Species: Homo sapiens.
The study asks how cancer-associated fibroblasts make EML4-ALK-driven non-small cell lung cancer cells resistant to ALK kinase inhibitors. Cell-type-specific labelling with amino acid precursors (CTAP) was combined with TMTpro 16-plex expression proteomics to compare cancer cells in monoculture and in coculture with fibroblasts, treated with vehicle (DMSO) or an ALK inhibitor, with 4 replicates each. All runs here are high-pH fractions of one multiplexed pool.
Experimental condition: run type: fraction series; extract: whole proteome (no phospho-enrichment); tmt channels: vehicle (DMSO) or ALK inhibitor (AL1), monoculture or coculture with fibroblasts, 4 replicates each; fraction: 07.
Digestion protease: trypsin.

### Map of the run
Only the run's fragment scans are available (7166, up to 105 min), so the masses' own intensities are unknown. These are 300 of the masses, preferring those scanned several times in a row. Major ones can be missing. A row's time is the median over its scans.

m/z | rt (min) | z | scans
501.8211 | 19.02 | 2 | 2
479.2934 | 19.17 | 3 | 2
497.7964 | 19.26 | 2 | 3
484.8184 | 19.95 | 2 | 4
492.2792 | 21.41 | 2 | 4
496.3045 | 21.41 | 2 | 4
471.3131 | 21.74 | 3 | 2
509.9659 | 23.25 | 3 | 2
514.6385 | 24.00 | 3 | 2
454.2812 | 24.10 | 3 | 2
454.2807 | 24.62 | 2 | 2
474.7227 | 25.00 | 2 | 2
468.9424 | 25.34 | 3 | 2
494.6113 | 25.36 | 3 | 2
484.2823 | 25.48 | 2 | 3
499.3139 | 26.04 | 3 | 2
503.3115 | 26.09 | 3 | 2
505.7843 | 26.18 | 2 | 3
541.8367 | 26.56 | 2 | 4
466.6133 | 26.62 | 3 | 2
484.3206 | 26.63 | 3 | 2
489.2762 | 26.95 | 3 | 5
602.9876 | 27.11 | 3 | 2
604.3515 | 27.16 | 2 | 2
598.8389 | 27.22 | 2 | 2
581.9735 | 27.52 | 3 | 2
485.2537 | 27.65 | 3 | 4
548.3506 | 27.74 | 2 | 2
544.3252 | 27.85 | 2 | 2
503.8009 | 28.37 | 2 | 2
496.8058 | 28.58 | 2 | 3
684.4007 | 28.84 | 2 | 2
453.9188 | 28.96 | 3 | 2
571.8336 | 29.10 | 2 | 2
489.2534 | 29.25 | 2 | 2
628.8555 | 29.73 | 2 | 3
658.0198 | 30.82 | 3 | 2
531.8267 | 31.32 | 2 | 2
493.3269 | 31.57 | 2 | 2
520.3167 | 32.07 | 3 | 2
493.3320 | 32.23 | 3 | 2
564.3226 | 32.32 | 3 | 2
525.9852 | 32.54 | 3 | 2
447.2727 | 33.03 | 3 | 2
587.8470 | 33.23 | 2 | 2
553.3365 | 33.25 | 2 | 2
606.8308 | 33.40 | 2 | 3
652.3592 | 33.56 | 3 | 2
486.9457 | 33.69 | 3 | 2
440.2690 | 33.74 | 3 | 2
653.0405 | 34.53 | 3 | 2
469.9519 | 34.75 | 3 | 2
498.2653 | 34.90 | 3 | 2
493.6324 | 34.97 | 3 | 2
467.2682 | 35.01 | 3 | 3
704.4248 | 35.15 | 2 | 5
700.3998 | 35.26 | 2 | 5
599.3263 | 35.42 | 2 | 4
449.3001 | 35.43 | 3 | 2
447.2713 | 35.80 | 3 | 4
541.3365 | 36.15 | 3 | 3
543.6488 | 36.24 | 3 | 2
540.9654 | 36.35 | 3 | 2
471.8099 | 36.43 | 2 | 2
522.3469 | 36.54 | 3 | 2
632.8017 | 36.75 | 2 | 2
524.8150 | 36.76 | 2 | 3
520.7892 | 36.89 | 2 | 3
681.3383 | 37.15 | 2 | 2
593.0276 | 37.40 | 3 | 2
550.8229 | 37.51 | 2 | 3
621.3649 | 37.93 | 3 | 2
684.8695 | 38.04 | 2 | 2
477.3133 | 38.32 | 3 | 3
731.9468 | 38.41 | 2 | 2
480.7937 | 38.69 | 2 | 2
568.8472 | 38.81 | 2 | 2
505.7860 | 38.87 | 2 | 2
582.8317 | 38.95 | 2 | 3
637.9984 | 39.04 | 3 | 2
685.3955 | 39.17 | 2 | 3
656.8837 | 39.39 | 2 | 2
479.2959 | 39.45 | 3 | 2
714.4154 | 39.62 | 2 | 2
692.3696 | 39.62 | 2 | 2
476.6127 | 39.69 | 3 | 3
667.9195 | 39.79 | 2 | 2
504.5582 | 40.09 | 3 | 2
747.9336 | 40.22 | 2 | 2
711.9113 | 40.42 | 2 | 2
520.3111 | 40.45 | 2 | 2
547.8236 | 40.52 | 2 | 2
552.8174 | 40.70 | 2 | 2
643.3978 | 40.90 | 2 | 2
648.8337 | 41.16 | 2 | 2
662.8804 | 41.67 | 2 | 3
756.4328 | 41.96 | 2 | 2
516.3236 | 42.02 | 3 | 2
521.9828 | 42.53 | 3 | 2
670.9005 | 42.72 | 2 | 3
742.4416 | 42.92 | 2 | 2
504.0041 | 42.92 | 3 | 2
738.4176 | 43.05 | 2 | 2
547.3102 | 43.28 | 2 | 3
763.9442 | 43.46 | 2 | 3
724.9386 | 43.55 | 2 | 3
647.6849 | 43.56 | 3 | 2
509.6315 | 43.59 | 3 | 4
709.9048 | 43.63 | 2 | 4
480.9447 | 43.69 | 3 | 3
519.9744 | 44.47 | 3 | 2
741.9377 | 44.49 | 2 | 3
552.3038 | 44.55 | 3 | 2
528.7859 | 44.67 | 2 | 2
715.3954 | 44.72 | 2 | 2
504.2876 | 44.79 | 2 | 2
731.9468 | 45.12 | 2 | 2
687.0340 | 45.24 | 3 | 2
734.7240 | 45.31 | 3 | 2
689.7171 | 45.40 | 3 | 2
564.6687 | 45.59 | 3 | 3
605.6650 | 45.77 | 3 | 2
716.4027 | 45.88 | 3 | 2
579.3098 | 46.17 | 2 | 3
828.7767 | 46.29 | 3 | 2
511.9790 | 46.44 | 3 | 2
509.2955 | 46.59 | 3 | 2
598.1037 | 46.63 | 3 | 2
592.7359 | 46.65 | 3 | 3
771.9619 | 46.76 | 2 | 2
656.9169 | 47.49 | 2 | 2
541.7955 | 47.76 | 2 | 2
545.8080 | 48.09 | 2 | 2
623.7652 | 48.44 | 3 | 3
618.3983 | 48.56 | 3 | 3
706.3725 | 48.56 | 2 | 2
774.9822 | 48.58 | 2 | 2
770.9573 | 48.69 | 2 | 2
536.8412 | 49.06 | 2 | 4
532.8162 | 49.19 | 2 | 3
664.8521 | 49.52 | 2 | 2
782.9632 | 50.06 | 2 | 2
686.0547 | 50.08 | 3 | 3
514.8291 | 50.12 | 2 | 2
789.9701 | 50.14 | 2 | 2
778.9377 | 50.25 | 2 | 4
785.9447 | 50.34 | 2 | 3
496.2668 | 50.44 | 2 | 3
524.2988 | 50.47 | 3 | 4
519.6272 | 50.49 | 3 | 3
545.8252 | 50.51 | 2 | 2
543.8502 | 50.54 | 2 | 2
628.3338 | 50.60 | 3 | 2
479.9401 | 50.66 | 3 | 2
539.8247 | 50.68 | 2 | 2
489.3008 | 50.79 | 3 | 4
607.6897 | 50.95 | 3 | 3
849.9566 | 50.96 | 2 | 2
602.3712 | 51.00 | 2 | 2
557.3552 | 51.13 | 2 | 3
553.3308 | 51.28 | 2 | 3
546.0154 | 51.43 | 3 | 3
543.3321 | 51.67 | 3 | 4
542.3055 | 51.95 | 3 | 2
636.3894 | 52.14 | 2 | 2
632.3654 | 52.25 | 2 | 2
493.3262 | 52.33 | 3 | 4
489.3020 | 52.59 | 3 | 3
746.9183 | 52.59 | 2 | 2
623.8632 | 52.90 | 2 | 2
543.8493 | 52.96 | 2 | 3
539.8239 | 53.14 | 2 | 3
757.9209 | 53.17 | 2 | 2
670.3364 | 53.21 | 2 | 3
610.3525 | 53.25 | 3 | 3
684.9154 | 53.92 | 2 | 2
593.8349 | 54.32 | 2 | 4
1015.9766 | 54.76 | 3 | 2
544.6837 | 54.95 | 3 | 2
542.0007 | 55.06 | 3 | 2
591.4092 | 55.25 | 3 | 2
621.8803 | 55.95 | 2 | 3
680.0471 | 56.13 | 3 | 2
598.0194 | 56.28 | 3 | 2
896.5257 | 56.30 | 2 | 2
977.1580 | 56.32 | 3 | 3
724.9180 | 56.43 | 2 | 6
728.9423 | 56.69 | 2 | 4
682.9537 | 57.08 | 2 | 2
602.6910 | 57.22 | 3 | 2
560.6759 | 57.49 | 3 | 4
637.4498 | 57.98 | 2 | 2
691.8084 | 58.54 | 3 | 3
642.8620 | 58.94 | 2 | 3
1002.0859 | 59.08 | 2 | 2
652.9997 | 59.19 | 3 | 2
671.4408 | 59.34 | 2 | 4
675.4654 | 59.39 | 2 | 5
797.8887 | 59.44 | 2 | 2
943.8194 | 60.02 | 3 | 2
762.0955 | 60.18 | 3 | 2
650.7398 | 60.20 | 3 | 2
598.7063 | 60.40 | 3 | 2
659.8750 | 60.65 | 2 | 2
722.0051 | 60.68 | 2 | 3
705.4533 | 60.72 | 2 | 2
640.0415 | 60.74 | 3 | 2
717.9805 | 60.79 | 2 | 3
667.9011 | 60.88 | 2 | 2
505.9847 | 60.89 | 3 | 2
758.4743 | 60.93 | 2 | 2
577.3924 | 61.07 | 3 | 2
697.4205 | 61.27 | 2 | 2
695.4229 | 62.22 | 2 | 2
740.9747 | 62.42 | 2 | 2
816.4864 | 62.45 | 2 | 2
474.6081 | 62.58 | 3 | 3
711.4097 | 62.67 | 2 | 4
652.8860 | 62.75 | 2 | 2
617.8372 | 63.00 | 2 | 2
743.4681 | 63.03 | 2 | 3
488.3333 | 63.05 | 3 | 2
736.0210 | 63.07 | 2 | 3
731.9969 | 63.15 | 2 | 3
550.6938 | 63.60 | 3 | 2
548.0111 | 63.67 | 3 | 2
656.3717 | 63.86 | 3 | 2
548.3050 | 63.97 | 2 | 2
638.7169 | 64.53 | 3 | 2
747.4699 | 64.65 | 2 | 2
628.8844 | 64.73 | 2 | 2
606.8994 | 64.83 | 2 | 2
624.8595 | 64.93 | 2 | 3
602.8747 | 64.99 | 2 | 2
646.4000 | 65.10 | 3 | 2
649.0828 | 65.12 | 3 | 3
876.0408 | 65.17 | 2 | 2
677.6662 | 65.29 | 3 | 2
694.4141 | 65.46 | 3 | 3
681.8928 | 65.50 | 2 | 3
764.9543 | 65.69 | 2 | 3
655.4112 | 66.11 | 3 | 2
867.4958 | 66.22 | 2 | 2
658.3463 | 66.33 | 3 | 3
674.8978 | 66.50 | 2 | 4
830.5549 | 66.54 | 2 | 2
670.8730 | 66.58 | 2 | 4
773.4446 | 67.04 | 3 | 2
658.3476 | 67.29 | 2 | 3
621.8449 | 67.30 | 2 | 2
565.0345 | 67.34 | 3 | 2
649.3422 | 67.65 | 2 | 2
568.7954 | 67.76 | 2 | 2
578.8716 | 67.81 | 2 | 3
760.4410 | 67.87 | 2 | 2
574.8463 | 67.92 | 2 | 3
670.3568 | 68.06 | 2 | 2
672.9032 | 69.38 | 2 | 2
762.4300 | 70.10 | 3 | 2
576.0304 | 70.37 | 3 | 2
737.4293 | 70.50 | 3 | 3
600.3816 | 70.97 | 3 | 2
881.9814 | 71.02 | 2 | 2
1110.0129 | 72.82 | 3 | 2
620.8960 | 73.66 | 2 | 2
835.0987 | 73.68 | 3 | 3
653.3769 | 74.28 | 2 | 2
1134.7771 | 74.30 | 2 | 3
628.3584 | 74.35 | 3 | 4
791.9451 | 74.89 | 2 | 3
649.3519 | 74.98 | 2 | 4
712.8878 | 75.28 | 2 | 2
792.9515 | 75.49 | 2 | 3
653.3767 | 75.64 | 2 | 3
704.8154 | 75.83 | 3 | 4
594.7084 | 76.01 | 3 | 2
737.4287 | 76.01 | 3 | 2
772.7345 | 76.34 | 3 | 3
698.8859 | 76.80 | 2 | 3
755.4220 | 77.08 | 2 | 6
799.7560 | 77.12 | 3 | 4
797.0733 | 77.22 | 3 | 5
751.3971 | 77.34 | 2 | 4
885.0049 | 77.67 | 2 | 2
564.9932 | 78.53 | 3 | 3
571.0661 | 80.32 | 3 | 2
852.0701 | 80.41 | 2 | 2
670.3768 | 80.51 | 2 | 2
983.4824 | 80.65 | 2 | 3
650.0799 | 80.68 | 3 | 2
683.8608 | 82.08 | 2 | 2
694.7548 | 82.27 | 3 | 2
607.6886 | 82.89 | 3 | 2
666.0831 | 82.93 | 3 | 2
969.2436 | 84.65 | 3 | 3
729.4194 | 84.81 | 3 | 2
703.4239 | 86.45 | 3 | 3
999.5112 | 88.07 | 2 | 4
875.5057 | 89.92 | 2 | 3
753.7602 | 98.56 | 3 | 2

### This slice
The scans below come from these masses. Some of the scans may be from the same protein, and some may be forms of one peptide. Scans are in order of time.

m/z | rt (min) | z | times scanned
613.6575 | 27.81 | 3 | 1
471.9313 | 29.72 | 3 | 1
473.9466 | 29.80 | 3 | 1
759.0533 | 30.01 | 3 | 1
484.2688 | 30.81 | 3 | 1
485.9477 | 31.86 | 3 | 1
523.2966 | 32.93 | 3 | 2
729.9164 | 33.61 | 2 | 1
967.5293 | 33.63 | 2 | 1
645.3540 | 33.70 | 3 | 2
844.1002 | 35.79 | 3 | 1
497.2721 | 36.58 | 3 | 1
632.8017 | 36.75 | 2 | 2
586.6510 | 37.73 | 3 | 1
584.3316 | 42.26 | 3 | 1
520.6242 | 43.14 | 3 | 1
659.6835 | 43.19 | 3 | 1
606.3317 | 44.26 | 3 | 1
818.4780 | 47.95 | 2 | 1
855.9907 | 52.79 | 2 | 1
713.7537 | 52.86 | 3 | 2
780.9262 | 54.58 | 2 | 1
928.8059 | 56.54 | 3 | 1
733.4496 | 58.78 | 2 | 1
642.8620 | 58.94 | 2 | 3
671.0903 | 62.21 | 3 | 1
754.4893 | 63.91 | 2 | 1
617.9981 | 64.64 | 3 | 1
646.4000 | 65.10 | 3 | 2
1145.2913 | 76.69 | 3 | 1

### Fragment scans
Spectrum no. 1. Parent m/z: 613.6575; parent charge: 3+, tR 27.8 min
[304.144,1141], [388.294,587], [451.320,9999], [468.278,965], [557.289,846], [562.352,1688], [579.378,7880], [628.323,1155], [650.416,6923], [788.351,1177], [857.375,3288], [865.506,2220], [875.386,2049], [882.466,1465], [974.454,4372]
Peptide call: M(ox)RPGVAC(cam)SVSQAQK(tmtpro), 85% / MRP(ox)GVAC(cam)SVSQAQK(tmtpro), 10%
Assigned peaks (top candidate): 304.14 b2 | 451.32 y1 | 557.29 b5 | 562.35 y2-NH3 | 579.38 y2 | 628.32 b6 | 650.42 y3 | 788.35 b7 | 857.38 b8-H2O | 865.51 y5 | 875.39 b8 | 974.45 b9

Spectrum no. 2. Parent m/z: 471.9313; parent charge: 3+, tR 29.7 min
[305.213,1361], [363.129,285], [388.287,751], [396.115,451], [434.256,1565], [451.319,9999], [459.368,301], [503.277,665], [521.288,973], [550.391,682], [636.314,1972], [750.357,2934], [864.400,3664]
Peptide call: (tmtpro)-ESDNNVK(tmtpro), 99%
Assigned peaks: 305.21 intact tag | 434.26 b1 | 451.32 y1 | 503.28 b2-H2O | 521.29 b2 | 550.39 y2 | 636.31 b3 | 750.36 b4 | 864.40 b5

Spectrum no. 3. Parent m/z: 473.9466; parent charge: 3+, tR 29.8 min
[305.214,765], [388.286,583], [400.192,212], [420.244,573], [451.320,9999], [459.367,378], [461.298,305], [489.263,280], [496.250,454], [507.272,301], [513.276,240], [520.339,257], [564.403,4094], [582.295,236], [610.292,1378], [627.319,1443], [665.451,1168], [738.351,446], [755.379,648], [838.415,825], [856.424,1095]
Peptide call: QDRLNQTLK(tmtpro), 99%
Assigned peaks: 305.21 intact tag | 400.19 b3 | 451.32 y1 | 496.25 b4-NH3 | 513.28 b4 | 564.40 y2 | 610.29 b5-NH3 | 627.32 b5 | 665.45 y3 | 738.35 b6-NH3 | 755.38 b6 | 838.42 b7-H2O | 856.42 b7

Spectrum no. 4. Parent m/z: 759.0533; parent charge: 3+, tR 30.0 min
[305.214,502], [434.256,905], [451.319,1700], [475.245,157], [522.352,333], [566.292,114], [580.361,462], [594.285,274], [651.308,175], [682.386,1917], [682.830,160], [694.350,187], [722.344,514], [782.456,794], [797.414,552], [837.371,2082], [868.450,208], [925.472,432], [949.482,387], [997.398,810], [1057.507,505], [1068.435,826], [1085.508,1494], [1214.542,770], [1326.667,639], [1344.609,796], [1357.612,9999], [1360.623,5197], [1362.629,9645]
Peptide call: (tmtpro)-RMQNDTAENETTEK(tmtpro), 90%
Assigned peaks: 305.21 intact tag | 451.32 y1 | 475.25 b5²⁺ | 580.36 y2 | 682.83 b9²⁺ | 782.46 y4 | 949.48 b5 | 1326.67 y9

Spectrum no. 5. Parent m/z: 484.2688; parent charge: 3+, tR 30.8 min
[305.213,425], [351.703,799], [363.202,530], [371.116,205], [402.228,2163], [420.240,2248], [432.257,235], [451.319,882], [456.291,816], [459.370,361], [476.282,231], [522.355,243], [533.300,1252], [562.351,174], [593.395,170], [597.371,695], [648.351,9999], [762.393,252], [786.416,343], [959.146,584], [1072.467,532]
Peptide call: (tmtpro)-DLDNRGLSRT, 99%
Assigned peaks: 305.21 intact tag | 363.20 y3 | 402.23 y7²⁺ | 420.24 b1 | 476.28 y4 | 533.30 y5 | 648.35 b3 | 762.39 b4 | 786.42 y7-NH3

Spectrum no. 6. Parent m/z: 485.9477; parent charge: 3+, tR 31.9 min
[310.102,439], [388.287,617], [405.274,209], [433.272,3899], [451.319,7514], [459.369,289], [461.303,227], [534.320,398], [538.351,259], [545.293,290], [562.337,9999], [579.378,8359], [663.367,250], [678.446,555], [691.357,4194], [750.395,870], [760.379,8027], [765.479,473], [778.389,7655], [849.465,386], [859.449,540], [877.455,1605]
Peptide call: (tmtpro)-QEESVQK(tmtpro), 99%
Assigned peaks: 405.27 a1 | 433.27 b1 | 451.32 y1 | 534.32 a2 | 545.29 b2-NH3 | 579.38 y2 | 663.37 a3 | 678.45 y3 | 691.36 b3 | 750.40 a4 | 760.38 b4-H2O | 765.48 y4 | 778.39 b4 | 849.47 a5 | 859.45 b5-H2O | 877.46 b5

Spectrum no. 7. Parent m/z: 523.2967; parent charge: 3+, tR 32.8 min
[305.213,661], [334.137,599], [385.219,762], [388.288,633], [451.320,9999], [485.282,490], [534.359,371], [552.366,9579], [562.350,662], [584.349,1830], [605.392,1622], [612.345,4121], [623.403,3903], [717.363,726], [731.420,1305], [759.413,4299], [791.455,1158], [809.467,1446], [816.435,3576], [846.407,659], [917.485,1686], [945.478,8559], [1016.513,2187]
Peptide call: VERQVFGEATK(tmtpro), 99%
Assigned peaks: 305.21 intact tag | 334.14 internal-FGE | 385.22 b3 | 451.32 y1 | 534.36 y2-H2O | 552.37 y2 | 584.35 a5 | 605.39 y3-H2O | 612.35 b5 | 623.40 y3 | 731.42 a6 | 759.41 b6 | 791.46 y5-H2O | 809.47 y5 | 816.44 b7 | 917.49 a8 | 945.48 b8 | 1016.51 b9

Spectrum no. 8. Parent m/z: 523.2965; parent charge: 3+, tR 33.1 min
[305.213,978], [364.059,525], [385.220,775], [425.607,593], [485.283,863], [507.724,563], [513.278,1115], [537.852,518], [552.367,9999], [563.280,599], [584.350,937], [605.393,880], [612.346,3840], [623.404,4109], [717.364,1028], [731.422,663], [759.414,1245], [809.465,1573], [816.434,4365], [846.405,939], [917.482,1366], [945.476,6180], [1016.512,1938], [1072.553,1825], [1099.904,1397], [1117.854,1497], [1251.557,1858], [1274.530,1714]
Same precursor as scan 7 and at about the same time. Recurring here: scan 7's b5, b6, b7, b8, b9, y2, y3 and y5.
Peptide call: VERQVFGEATK(tmtpro), 99%
Assigned peaks: 305.21 intact tag | 385.22 b3 | 485.28 a4 | 513.28 b4 | 552.37 y2 | 584.35 a5 | 605.39 y3-H2O | 612.35 b5 | 623.40 y3 | 731.42 a6 | 759.41 b6 | 809.47 y5 | 816.43 b7 | 917.48 a8 | 945.48 b8 | 1016.51 b9

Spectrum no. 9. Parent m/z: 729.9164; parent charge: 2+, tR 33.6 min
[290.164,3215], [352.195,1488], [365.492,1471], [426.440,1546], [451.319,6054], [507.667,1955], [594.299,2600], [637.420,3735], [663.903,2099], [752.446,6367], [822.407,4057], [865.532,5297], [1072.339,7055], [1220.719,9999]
Peptide call: HTLNQIDSVK(tmtpro), 99%
Assigned peaks: 352.20 b3 | 451.32 y1 | 594.30 b5 | 637.42 y3 | 752.45 y4 | 822.41 b7 | 865.53 y5 | 1220.72 y8

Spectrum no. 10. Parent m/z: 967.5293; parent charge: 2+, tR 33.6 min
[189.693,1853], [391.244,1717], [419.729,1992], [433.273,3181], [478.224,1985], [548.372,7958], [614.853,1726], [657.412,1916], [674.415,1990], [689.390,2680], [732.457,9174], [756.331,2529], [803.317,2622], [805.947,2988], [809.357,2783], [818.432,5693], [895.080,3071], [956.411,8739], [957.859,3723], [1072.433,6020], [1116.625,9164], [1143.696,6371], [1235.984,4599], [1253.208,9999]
Peptide call: (tmtpro)-QQQEPTGEPSPK(tmtpro), 90%
Assigned peaks: 433.27 b1 | 548.37 y2 | 689.39 b3 | 732.46 y4 | 818.43 b4 | 1116.63 y8

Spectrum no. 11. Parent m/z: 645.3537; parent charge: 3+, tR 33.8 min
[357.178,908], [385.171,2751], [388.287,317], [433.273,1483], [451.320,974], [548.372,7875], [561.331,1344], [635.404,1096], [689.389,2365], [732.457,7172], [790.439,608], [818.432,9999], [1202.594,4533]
Same neutral mass as scan 10, in a different charge state and at about the same time. Recurring here: scan 10's b1, b3, b4, y2 and y4.
Peptide call: (tmtpro)-QQQEPTGEPSPK(tmtpro), 99%
Assigned peaks: 385.17 internal-EPTG | 433.27 b1 | 451.32 y1 | 548.37 y2 | 561.33 b2 | 635.40 y3 | 689.39 b3 | 732.46 y4 | 790.44 a4 | 818.43 b4 | 1202.59 b8

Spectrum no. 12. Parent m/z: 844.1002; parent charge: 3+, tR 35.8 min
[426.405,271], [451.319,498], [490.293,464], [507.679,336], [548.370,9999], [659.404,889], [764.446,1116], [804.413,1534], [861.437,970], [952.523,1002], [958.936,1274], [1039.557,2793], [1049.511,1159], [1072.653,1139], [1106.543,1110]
Peptide call: (tmtpro)-GQGEQGSTGGTNISSTSEPK(tmtpro), 99%
Assigned peaks: 451.32 y1 | 490.29 b2 | 548.37 y2 | 659.40 y3-H2O | 764.45 y4 | 804.41 b5 | 861.44 b6 | 952.52 y6 | 1039.56 y7 | 1049.51 b8 | 1106.54 b9

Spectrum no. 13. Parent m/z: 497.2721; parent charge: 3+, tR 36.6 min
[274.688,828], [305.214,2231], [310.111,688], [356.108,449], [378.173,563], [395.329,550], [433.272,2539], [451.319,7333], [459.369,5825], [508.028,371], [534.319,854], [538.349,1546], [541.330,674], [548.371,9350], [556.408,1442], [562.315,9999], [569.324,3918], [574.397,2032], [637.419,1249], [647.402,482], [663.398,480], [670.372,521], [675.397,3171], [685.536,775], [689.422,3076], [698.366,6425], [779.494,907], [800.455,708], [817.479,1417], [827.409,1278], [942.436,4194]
Peptide call: (tmtpro)-TYEEDPK(tmtpro), 98%
Assigned peaks: 274.69 y2²⁺ | 305.21 intact tag | 451.32 y1 | 541.33 a2 | 548.37 y2 | 569.32 b2 | 663.40 y3 | 670.37 a3 | 698.37 b3 | 827.41 b4 | 942.44 b5

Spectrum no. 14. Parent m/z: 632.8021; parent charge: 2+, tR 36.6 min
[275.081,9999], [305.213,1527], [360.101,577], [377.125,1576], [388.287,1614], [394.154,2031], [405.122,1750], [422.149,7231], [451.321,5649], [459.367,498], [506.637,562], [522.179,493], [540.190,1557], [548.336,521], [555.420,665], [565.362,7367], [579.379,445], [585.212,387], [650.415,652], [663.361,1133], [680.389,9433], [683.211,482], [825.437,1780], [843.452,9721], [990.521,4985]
Peptide call: C(cam)NFYDNK(tmtpro), 99%
Assigned peaks: 275.08 b2 | 305.21 intact tag | 394.15 a3 | 405.12 b3-NH3 | 422.15 b3 | 451.32 y1 | 548.34 y2-NH3 | 565.36 y2 | 585.21 b4 | 663.36 y3-NH3 | 680.39 y3 | 683.21 b5-NH3 | 825.44 y4-H2O | 843.45 y4 | 990.52 y5

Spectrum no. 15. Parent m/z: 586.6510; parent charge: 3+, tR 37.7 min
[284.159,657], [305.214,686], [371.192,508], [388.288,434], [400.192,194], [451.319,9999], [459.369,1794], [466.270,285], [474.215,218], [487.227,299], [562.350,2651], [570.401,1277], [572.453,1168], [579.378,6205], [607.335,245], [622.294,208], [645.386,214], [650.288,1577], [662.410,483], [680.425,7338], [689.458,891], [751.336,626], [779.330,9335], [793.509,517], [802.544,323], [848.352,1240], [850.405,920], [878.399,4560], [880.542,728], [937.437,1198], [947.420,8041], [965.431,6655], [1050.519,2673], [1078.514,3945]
Peptide call: NRESYEVSLTQK(tmtpro), 99%
Assigned peaks: 305.21 intact tag | 400.19 b3 | 451.32 y1 | 474.22 b8-H2O²⁺ | 487.23 b4 | 562.35 y2-NH3 | 579.38 y2 | 622.29 a5 | 650.29 b5 | 662.41 y3-H2O | 680.43 y3 | 751.34 a6 | 779.33 b6 | 793.51 y4 | 850.41 a7 | 878.40 b7 | 880.54 y5 | 937.44 a8 | 947.42 b8-H2O | 965.43 b8 | 1050.52 a9 | 1078.51 b9

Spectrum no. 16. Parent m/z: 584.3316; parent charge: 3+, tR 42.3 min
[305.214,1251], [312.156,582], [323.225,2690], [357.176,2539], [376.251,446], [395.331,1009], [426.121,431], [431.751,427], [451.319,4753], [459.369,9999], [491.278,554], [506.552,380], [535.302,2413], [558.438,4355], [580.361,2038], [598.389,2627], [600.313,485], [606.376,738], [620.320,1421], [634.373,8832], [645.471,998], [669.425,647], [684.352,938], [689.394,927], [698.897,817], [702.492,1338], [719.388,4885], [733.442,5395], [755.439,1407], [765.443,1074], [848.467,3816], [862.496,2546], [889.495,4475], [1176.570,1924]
Peptide call: (tmtpro)-ADEVVAPGQEK(tmtpro), 99%
Assigned peaks: 305.21 intact tag | 376.25 b1 | 431.75 y5²⁺ | 451.32 y1 | 491.28 b2 | 580.36 y2 | 620.32 b3 | 719.39 b4 | 765.44 y4 | 862.50 y5 | 889.50 b6

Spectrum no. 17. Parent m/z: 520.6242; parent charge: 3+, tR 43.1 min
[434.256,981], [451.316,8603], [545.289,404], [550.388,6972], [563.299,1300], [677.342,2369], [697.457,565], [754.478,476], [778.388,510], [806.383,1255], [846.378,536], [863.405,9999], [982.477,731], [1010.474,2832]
Peptide call: (tmtpro)-EENEGFVK(tmtpro), 99%
Assigned peaks: 434.26 b1 | 451.32 y1 | 545.29 b2-H2O | 550.39 y2 | 563.30 b2 | 677.34 b3 | 697.46 y3 | 754.48 y4 | 778.39 a4 | 806.38 b4 | 846.38 b5-NH3 | 863.41 b5 | 982.48 a6 | 1010.47 b6

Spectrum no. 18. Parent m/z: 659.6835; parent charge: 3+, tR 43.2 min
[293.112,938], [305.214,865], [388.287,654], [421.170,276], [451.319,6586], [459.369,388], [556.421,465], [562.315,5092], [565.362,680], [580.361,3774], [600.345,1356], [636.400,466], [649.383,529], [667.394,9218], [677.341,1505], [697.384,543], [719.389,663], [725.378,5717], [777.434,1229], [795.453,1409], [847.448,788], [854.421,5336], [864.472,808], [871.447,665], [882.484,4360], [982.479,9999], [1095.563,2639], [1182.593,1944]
Peptide call: (tmtpro)-EQYEQLSQSEK(tmtpro), 99%
Assigned peaks: 293.11 internal-YE | 305.21 intact tag | 421.17 internal-QYE | 451.32 y1 | 562.32 b2 | 580.36 y2 | 649.38 y3-H2O | 667.39 y3 | 697.38 a3 | 725.38 b3 | 777.43 y4-H2O | 795.45 y4 | 854.42 b4 | 864.47 y5-H2O | 882.48 y5 | 982.48 b5 | 1095.56 b6 | 1182.59 b7

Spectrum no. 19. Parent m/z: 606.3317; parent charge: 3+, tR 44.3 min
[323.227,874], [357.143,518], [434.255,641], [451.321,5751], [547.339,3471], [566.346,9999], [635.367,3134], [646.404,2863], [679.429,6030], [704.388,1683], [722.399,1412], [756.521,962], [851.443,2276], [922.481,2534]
Peptide call: (tmtpro)-GSVSSEASELDK(tmtpro), 99%
Assigned peaks: 451.32 y1 | 566.35 y2 | 635.37 b4 | 679.43 y3 | 704.39 b5-H2O | 722.40 b5 | 851.44 b6 | 922.48 b7

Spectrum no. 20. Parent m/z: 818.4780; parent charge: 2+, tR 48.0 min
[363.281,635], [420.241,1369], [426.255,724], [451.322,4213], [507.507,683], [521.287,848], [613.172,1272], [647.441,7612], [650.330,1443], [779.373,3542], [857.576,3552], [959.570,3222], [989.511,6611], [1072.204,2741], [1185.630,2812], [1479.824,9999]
Peptide call: (tmtpro)-DTEEPLPVK(tmtpro), 99%
Assigned peaks: 420.24 b1 | 451.32 y1 | 521.29 b2 | 647.44 y3 | 650.33 b3 | 779.37 b4 | 857.58 y5 | 989.51 b6 | 1185.63 b8

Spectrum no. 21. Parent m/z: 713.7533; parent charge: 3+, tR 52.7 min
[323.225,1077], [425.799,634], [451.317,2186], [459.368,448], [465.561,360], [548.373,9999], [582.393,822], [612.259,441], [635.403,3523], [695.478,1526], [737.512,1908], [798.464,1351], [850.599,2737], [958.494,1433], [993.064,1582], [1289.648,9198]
Peptide call: (tmtpro)-K(tmtpro)IPSFC(cam)YSPK(tmtpro), 99%
Assigned peaks: 425.80 b2²⁺ | 451.32 y1 | 548.37 y2 | 635.40 y3 | 737.51 b1 | 798.46 y4 | 850.60 b2 | 958.49 y5 | 1289.65 y8

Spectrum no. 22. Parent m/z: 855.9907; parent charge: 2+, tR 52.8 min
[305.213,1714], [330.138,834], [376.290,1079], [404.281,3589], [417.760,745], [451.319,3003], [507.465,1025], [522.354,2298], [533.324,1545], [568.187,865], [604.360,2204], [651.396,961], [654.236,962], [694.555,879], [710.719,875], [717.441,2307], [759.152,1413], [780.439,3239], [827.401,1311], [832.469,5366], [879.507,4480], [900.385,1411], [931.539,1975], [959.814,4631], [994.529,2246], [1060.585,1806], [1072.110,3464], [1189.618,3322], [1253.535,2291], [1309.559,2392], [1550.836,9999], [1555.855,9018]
Peptide call: (tmtpro)-VEAIDVEEAK(tmtpro), 99%
Assigned peaks: 305.21 intact tag | 376.29 a1 | 404.28 b1 | 451.32 y1 | 522.35 y2 | 533.32 b2 | 604.36 b3 | 651.40 y3 | 717.44 b4 | 780.44 y4 | 832.47 b5 | 879.51 y5 | 931.54 b6 | 994.53 y6 | 1060.59 b7 | 1189.62 b8

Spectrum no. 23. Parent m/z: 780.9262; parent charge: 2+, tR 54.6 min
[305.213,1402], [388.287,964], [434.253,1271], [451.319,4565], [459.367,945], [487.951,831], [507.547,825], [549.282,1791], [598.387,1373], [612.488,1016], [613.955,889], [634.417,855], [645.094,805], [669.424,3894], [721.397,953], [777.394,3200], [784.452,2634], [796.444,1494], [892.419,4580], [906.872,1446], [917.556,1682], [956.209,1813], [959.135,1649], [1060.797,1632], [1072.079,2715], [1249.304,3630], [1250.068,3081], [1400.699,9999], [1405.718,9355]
Peptide call: (tmtpro)-EDLDDAFK(tmtpro), 99%
Assigned peaks: 305.21 intact tag | 434.25 b1 | 451.32 y1 | 549.28 b2 | 598.39 y2 | 669.42 y3 | 777.39 b4 | 784.45 y4 | 892.42 b5

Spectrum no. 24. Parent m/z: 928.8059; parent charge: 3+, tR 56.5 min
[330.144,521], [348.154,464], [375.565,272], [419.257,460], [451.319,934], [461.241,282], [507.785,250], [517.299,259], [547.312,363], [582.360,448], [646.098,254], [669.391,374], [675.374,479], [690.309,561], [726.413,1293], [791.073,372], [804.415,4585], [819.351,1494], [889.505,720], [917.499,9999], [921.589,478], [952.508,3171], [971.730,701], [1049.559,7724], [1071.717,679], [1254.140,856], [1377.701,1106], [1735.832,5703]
Peptide call: (tmtpro)-NQQEIPSYLNDEPPEGSMK(tmtpro), 99%
Assigned peaks: 330.14 internal-PSY-H2O | 348.15 internal-PSY | 419.26 b1 | 451.32 y1 | 461.24 internal-IPSY | 547.31 b2 | 582.36 y2 | 669.39 y3 | 675.37 b3 | 690.31 internal-PSYLND | 726.41 y4 | 804.42 b4 | 889.51 a5 | 917.50 b5 | 952.51 y6 | 1049.56 y7 | 1735.83 b12

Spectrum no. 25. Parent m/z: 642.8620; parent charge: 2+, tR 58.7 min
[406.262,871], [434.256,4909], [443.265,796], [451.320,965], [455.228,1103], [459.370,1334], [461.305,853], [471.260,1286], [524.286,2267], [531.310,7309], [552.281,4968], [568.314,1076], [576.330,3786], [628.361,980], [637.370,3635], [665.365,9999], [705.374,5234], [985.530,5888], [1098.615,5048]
Peptide call: (tmtpro)-EPPPPYLPA, 98%
Assigned peaks: 406.26 a1 | 434.26 b1 | 455.23 internal-PPPY | 471.26 internal-PPYL | 531.31 b2 | 552.28 internal-PPPPY | 568.31 internal-PPPYL | 628.36 b3 | 665.37 internal-PPPPYL | 985.53 b6 | 1098.62 b7

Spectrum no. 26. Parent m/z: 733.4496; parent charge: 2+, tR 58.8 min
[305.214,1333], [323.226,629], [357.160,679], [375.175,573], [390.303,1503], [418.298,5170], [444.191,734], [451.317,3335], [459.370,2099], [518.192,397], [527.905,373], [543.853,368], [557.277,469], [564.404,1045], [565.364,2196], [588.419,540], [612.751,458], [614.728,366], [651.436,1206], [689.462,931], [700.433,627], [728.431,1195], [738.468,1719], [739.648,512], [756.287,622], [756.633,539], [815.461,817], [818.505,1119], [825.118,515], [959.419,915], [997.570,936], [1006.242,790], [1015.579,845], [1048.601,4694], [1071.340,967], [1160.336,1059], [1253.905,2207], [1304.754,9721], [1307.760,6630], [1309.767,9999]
Peptide call: (tmtpro)-IFYSSIK(tmtpro), 99%
Assigned peaks: 305.21 intact tag | 390.30 a1 | 418.30 b1 | 451.32 y1 | 564.40 y2 | 565.36 b2 | 651.44 y3 | 700.43 a3 | 728.43 b3 | 738.47 y4 | 815.46 b4 | 997.57 b6-H2O | 1015.58 b6 | 1048.60 y6

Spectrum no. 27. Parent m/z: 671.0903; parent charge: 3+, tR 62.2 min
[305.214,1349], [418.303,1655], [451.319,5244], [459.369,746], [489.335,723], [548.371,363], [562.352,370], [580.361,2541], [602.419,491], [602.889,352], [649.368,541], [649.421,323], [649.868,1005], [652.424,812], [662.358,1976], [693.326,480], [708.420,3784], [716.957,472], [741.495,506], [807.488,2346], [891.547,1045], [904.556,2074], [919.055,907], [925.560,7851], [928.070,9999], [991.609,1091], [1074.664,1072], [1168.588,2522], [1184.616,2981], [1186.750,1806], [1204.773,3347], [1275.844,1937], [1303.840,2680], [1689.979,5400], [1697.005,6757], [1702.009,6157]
Peptide call: (tmtpro)-IALRYVALVQEK(tmtpro), 99%
Assigned peaks: 305.21 intact tag | 451.32 y1 | 489.34 b2 | 562.35 y2-H2O | 580.36 y2 | 602.42 b3 | 602.89 b8²⁺ | 652.42 b9²⁺ | 708.42 y3 | 741.50 b4-NH3 | 807.49 y4 | 904.56 b5-NH3 | 991.61 y6 | 1074.66 b7-NH3 | 1186.75 b8-H2O | 1204.77 b8 | 1275.84 a9 | 1303.84 b9

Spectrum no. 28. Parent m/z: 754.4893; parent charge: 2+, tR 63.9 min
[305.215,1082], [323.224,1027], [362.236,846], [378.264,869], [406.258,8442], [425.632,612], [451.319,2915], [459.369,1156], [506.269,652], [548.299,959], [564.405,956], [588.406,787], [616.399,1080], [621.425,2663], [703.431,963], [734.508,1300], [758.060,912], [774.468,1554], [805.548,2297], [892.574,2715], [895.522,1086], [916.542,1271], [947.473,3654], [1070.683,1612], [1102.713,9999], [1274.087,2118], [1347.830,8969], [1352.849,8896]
Peptide call: (tmtpro)-TPLSALGLK(tmtpro), 99%
Assigned peaks: 305.22 intact tag | 378.26 a1 | 406.26 b1 | 451.32 y1 | 564.41 y2 | 588.41 a3 | 616.40 b3 | 621.43 y3 | 703.43 b4 | 734.51 y4 | 774.47 b5 | 805.55 y5 | 892.57 y6 | 1102.71 y8

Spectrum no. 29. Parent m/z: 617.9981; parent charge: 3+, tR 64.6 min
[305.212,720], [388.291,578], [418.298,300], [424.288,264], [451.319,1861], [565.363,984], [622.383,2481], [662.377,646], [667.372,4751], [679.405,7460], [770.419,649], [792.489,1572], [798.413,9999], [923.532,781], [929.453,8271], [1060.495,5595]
Peptide call: (tmtpro)-FTNMMMIGGNK(tmtpro), 99%
Assigned peaks: 305.21 intact tag | 424.29 a1 | 451.32 y1 | 565.36 y2 | 622.38 y3 | 662.38 y4-NH3 | 667.37 b3 | 679.41 y4 | 770.42 a4 | 792.49 y5 | 798.41 b4 | 923.53 y6 | 929.45 b5 | 1060.50 b6

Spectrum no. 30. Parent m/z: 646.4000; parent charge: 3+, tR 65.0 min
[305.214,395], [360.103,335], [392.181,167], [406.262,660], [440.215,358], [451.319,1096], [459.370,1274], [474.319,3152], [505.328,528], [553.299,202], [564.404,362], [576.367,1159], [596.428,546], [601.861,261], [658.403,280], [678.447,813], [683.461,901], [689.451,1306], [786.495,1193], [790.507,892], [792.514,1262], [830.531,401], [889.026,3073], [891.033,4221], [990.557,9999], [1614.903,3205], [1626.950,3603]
Peptide call: (tmtpro)-TVALWDLRNLK(tmtpro), 99%
Assigned peaks: 305.21 intact tag | 406.26 b1 | 451.32 y1 | 474.32 y5²⁺ | 505.33 b2 | 564.40 y2 | 576.37 b3 | 678.45 y3 | 689.45 b4 | 990.56 b6

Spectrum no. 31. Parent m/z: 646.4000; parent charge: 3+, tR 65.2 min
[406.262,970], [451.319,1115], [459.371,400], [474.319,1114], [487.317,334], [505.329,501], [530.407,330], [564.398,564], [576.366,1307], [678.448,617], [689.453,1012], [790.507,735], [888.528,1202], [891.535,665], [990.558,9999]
Same precursor as scan 30 and at about the same time. The peaks in common include scan 30's b2, b3, b4, b6, y1, y2, y3 and y5²⁺.
Peptide call: (tmtpro)-TVALWDLRNLK(tmtpro), 99%
Assigned peaks: 406.26 b1 | 451.32 y1 | 474.32 y5²⁺ | 487.32 b2-H2O | 505.33 b2 | 564.40 y2 | 576.37 b3 | 678.45 y3 | 689.45 b4 | 990.56 b6

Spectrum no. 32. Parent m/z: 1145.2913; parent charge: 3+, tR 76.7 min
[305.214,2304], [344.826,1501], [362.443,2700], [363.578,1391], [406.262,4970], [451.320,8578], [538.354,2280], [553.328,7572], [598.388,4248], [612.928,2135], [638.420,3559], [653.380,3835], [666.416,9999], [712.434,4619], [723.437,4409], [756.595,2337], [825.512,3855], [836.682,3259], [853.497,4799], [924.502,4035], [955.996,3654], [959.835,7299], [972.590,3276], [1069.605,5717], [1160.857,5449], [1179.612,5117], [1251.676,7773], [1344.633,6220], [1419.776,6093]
Peptide call: (tmtpro)-TFIGPGGNMPGYLRPETAQGIFLNFK(tmtpro), 90%
Assigned peaks: 305.21 intact tag | 406.26 b1 | 451.32 y1 | 553.33 b2 | 598.39 y2 | 638.42 a3 | 666.42 b3 | 712.43 y3 | 723.44 b4 | 825.51 y4 | 972.59 y5 | 1179.61 b9

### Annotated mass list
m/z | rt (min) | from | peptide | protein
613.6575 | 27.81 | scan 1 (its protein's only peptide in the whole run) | M(ox)RPGVAC(cam)SVSQAQK(tmtpro) (site uncertain) | RPL9 (rests on one peptide)
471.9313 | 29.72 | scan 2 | (tmtpro)-ESDNNVK(tmtpro) | COPB1
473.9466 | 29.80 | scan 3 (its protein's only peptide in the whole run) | QDRLNQTLK(tmtpro) | HSPA4L (rests on one peptide)
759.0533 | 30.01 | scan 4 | (tmtpro)-RMQNDTAENETTEK(tmtpro) | CALD1
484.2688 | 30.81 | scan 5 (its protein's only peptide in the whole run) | (tmtpro)-DLDNRGLSRT | STT3A (rests on one peptide)
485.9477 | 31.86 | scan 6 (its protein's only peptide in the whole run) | (tmtpro)-QEESVQK(tmtpro) | ATAD3A (or a close relative) (rests on one peptide)
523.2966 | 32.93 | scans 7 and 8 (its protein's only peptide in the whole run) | VERQVFGEATK(tmtpro) | CTSD (rests on one peptide)
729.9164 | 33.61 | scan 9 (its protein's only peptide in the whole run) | HTLNQIDSVK(tmtpro) | AHSG of Bos taurus, a contaminant (rests on one peptide)
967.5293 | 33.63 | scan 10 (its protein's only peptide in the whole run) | (tmtpro)-QQQEPTGEPSPK(tmtpro) | HMGA2 (rests on one peptide)
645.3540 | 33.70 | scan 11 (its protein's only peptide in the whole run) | (tmtpro)-QQQEPTGEPSPK(tmtpro) | HMGA2 (rests on one peptide)
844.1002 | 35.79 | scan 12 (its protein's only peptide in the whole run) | (tmtpro)-GQGEQGSTGGTNISSTSEPK(tmtpro) | ECM1 (rests on one peptide)
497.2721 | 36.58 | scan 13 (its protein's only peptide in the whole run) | (tmtpro)-TYEEDPK(tmtpro) | DHX29 (rests on one peptide)
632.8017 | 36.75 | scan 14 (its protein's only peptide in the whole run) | C(cam)NFYDNK(tmtpro) | CTSA (rests on one peptide)
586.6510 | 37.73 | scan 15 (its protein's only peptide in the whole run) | NRESYEVSLTQK(tmtpro) | OCIAD1 (rests on one peptide)
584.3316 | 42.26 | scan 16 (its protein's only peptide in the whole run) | (tmtpro)-ADEVVAPGQEK(tmtpro) | DHX37 (rests on one peptide)
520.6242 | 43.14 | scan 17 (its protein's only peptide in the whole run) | (tmtpro)-EENEGFVK(tmtpro) | SPAG9 (rests on one peptide)
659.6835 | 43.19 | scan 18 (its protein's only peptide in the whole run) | (tmtpro)-EQYEQLSQSEK(tmtpro) | PARD3 (rests on one peptide)
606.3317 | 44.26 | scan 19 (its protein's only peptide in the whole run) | (tmtpro)-GSVSSEASELDK(tmtpro) | DTX3L (rests on one peptide)
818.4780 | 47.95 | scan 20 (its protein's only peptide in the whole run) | (tmtpro)-DTEEPLPVK(tmtpro) | SON (rests on one peptide)
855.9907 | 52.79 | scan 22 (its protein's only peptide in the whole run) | (tmtpro)-VEAIDVEEAK(tmtpro) | MCM4 (rests on one peptide)
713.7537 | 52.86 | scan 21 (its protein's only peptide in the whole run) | (tmtpro)-K(tmtpro)IPSFC(cam)YSPK(tmtpro) | TFPI2 (rests on one peptide)
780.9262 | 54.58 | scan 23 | (tmtpro)-EDLDDAFK(tmtpro) | TNS1
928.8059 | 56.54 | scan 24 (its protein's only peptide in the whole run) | (tmtpro)-NQQEIPSYLNDEPPEGSMK(tmtpro) | TMEM263 (rests on one peptide)
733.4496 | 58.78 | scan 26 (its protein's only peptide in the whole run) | (tmtpro)-IFYSSIK(tmtpro) | GALNT5 (rests on one peptide)
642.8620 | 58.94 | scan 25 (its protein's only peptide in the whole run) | (tmtpro)-EPPPPYLPA | LAPTM4A (rests on one peptide)
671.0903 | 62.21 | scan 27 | (tmtpro)-IALRYVALVQEK(tmtpro) | COPB1
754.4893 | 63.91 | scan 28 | (tmtpro)-TPLSALGLK(tmtpro) | TNS1
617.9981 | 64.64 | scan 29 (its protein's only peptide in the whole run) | (tmtpro)-FTNMMMIGGNK(tmtpro) | MRPS7 (rests on one peptide)
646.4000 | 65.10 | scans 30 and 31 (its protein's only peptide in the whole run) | (tmtpro)-TVALWDLRNLK(tmtpro) | RBBP4 (or a close relative) (rests on one peptide)
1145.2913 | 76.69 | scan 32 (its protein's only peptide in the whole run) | (tmtpro)-TFIGPGGNMPGYLRPETAQGIFLNFK(tmtpro) | GARS1 (rests on one peptide)

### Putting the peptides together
- Scans 2 and 27: 2 peptides of Coatomer subunit beta (COPB1, P53618). These scans cover residues 292-298 and 564-575 of its 953 residues.
- Scans 23 and 28: 2 peptides of Tensin-1 (TNS1, Q9HBL0). These scans cover residues 408-415 and 1103-1111 of its 1839 residues.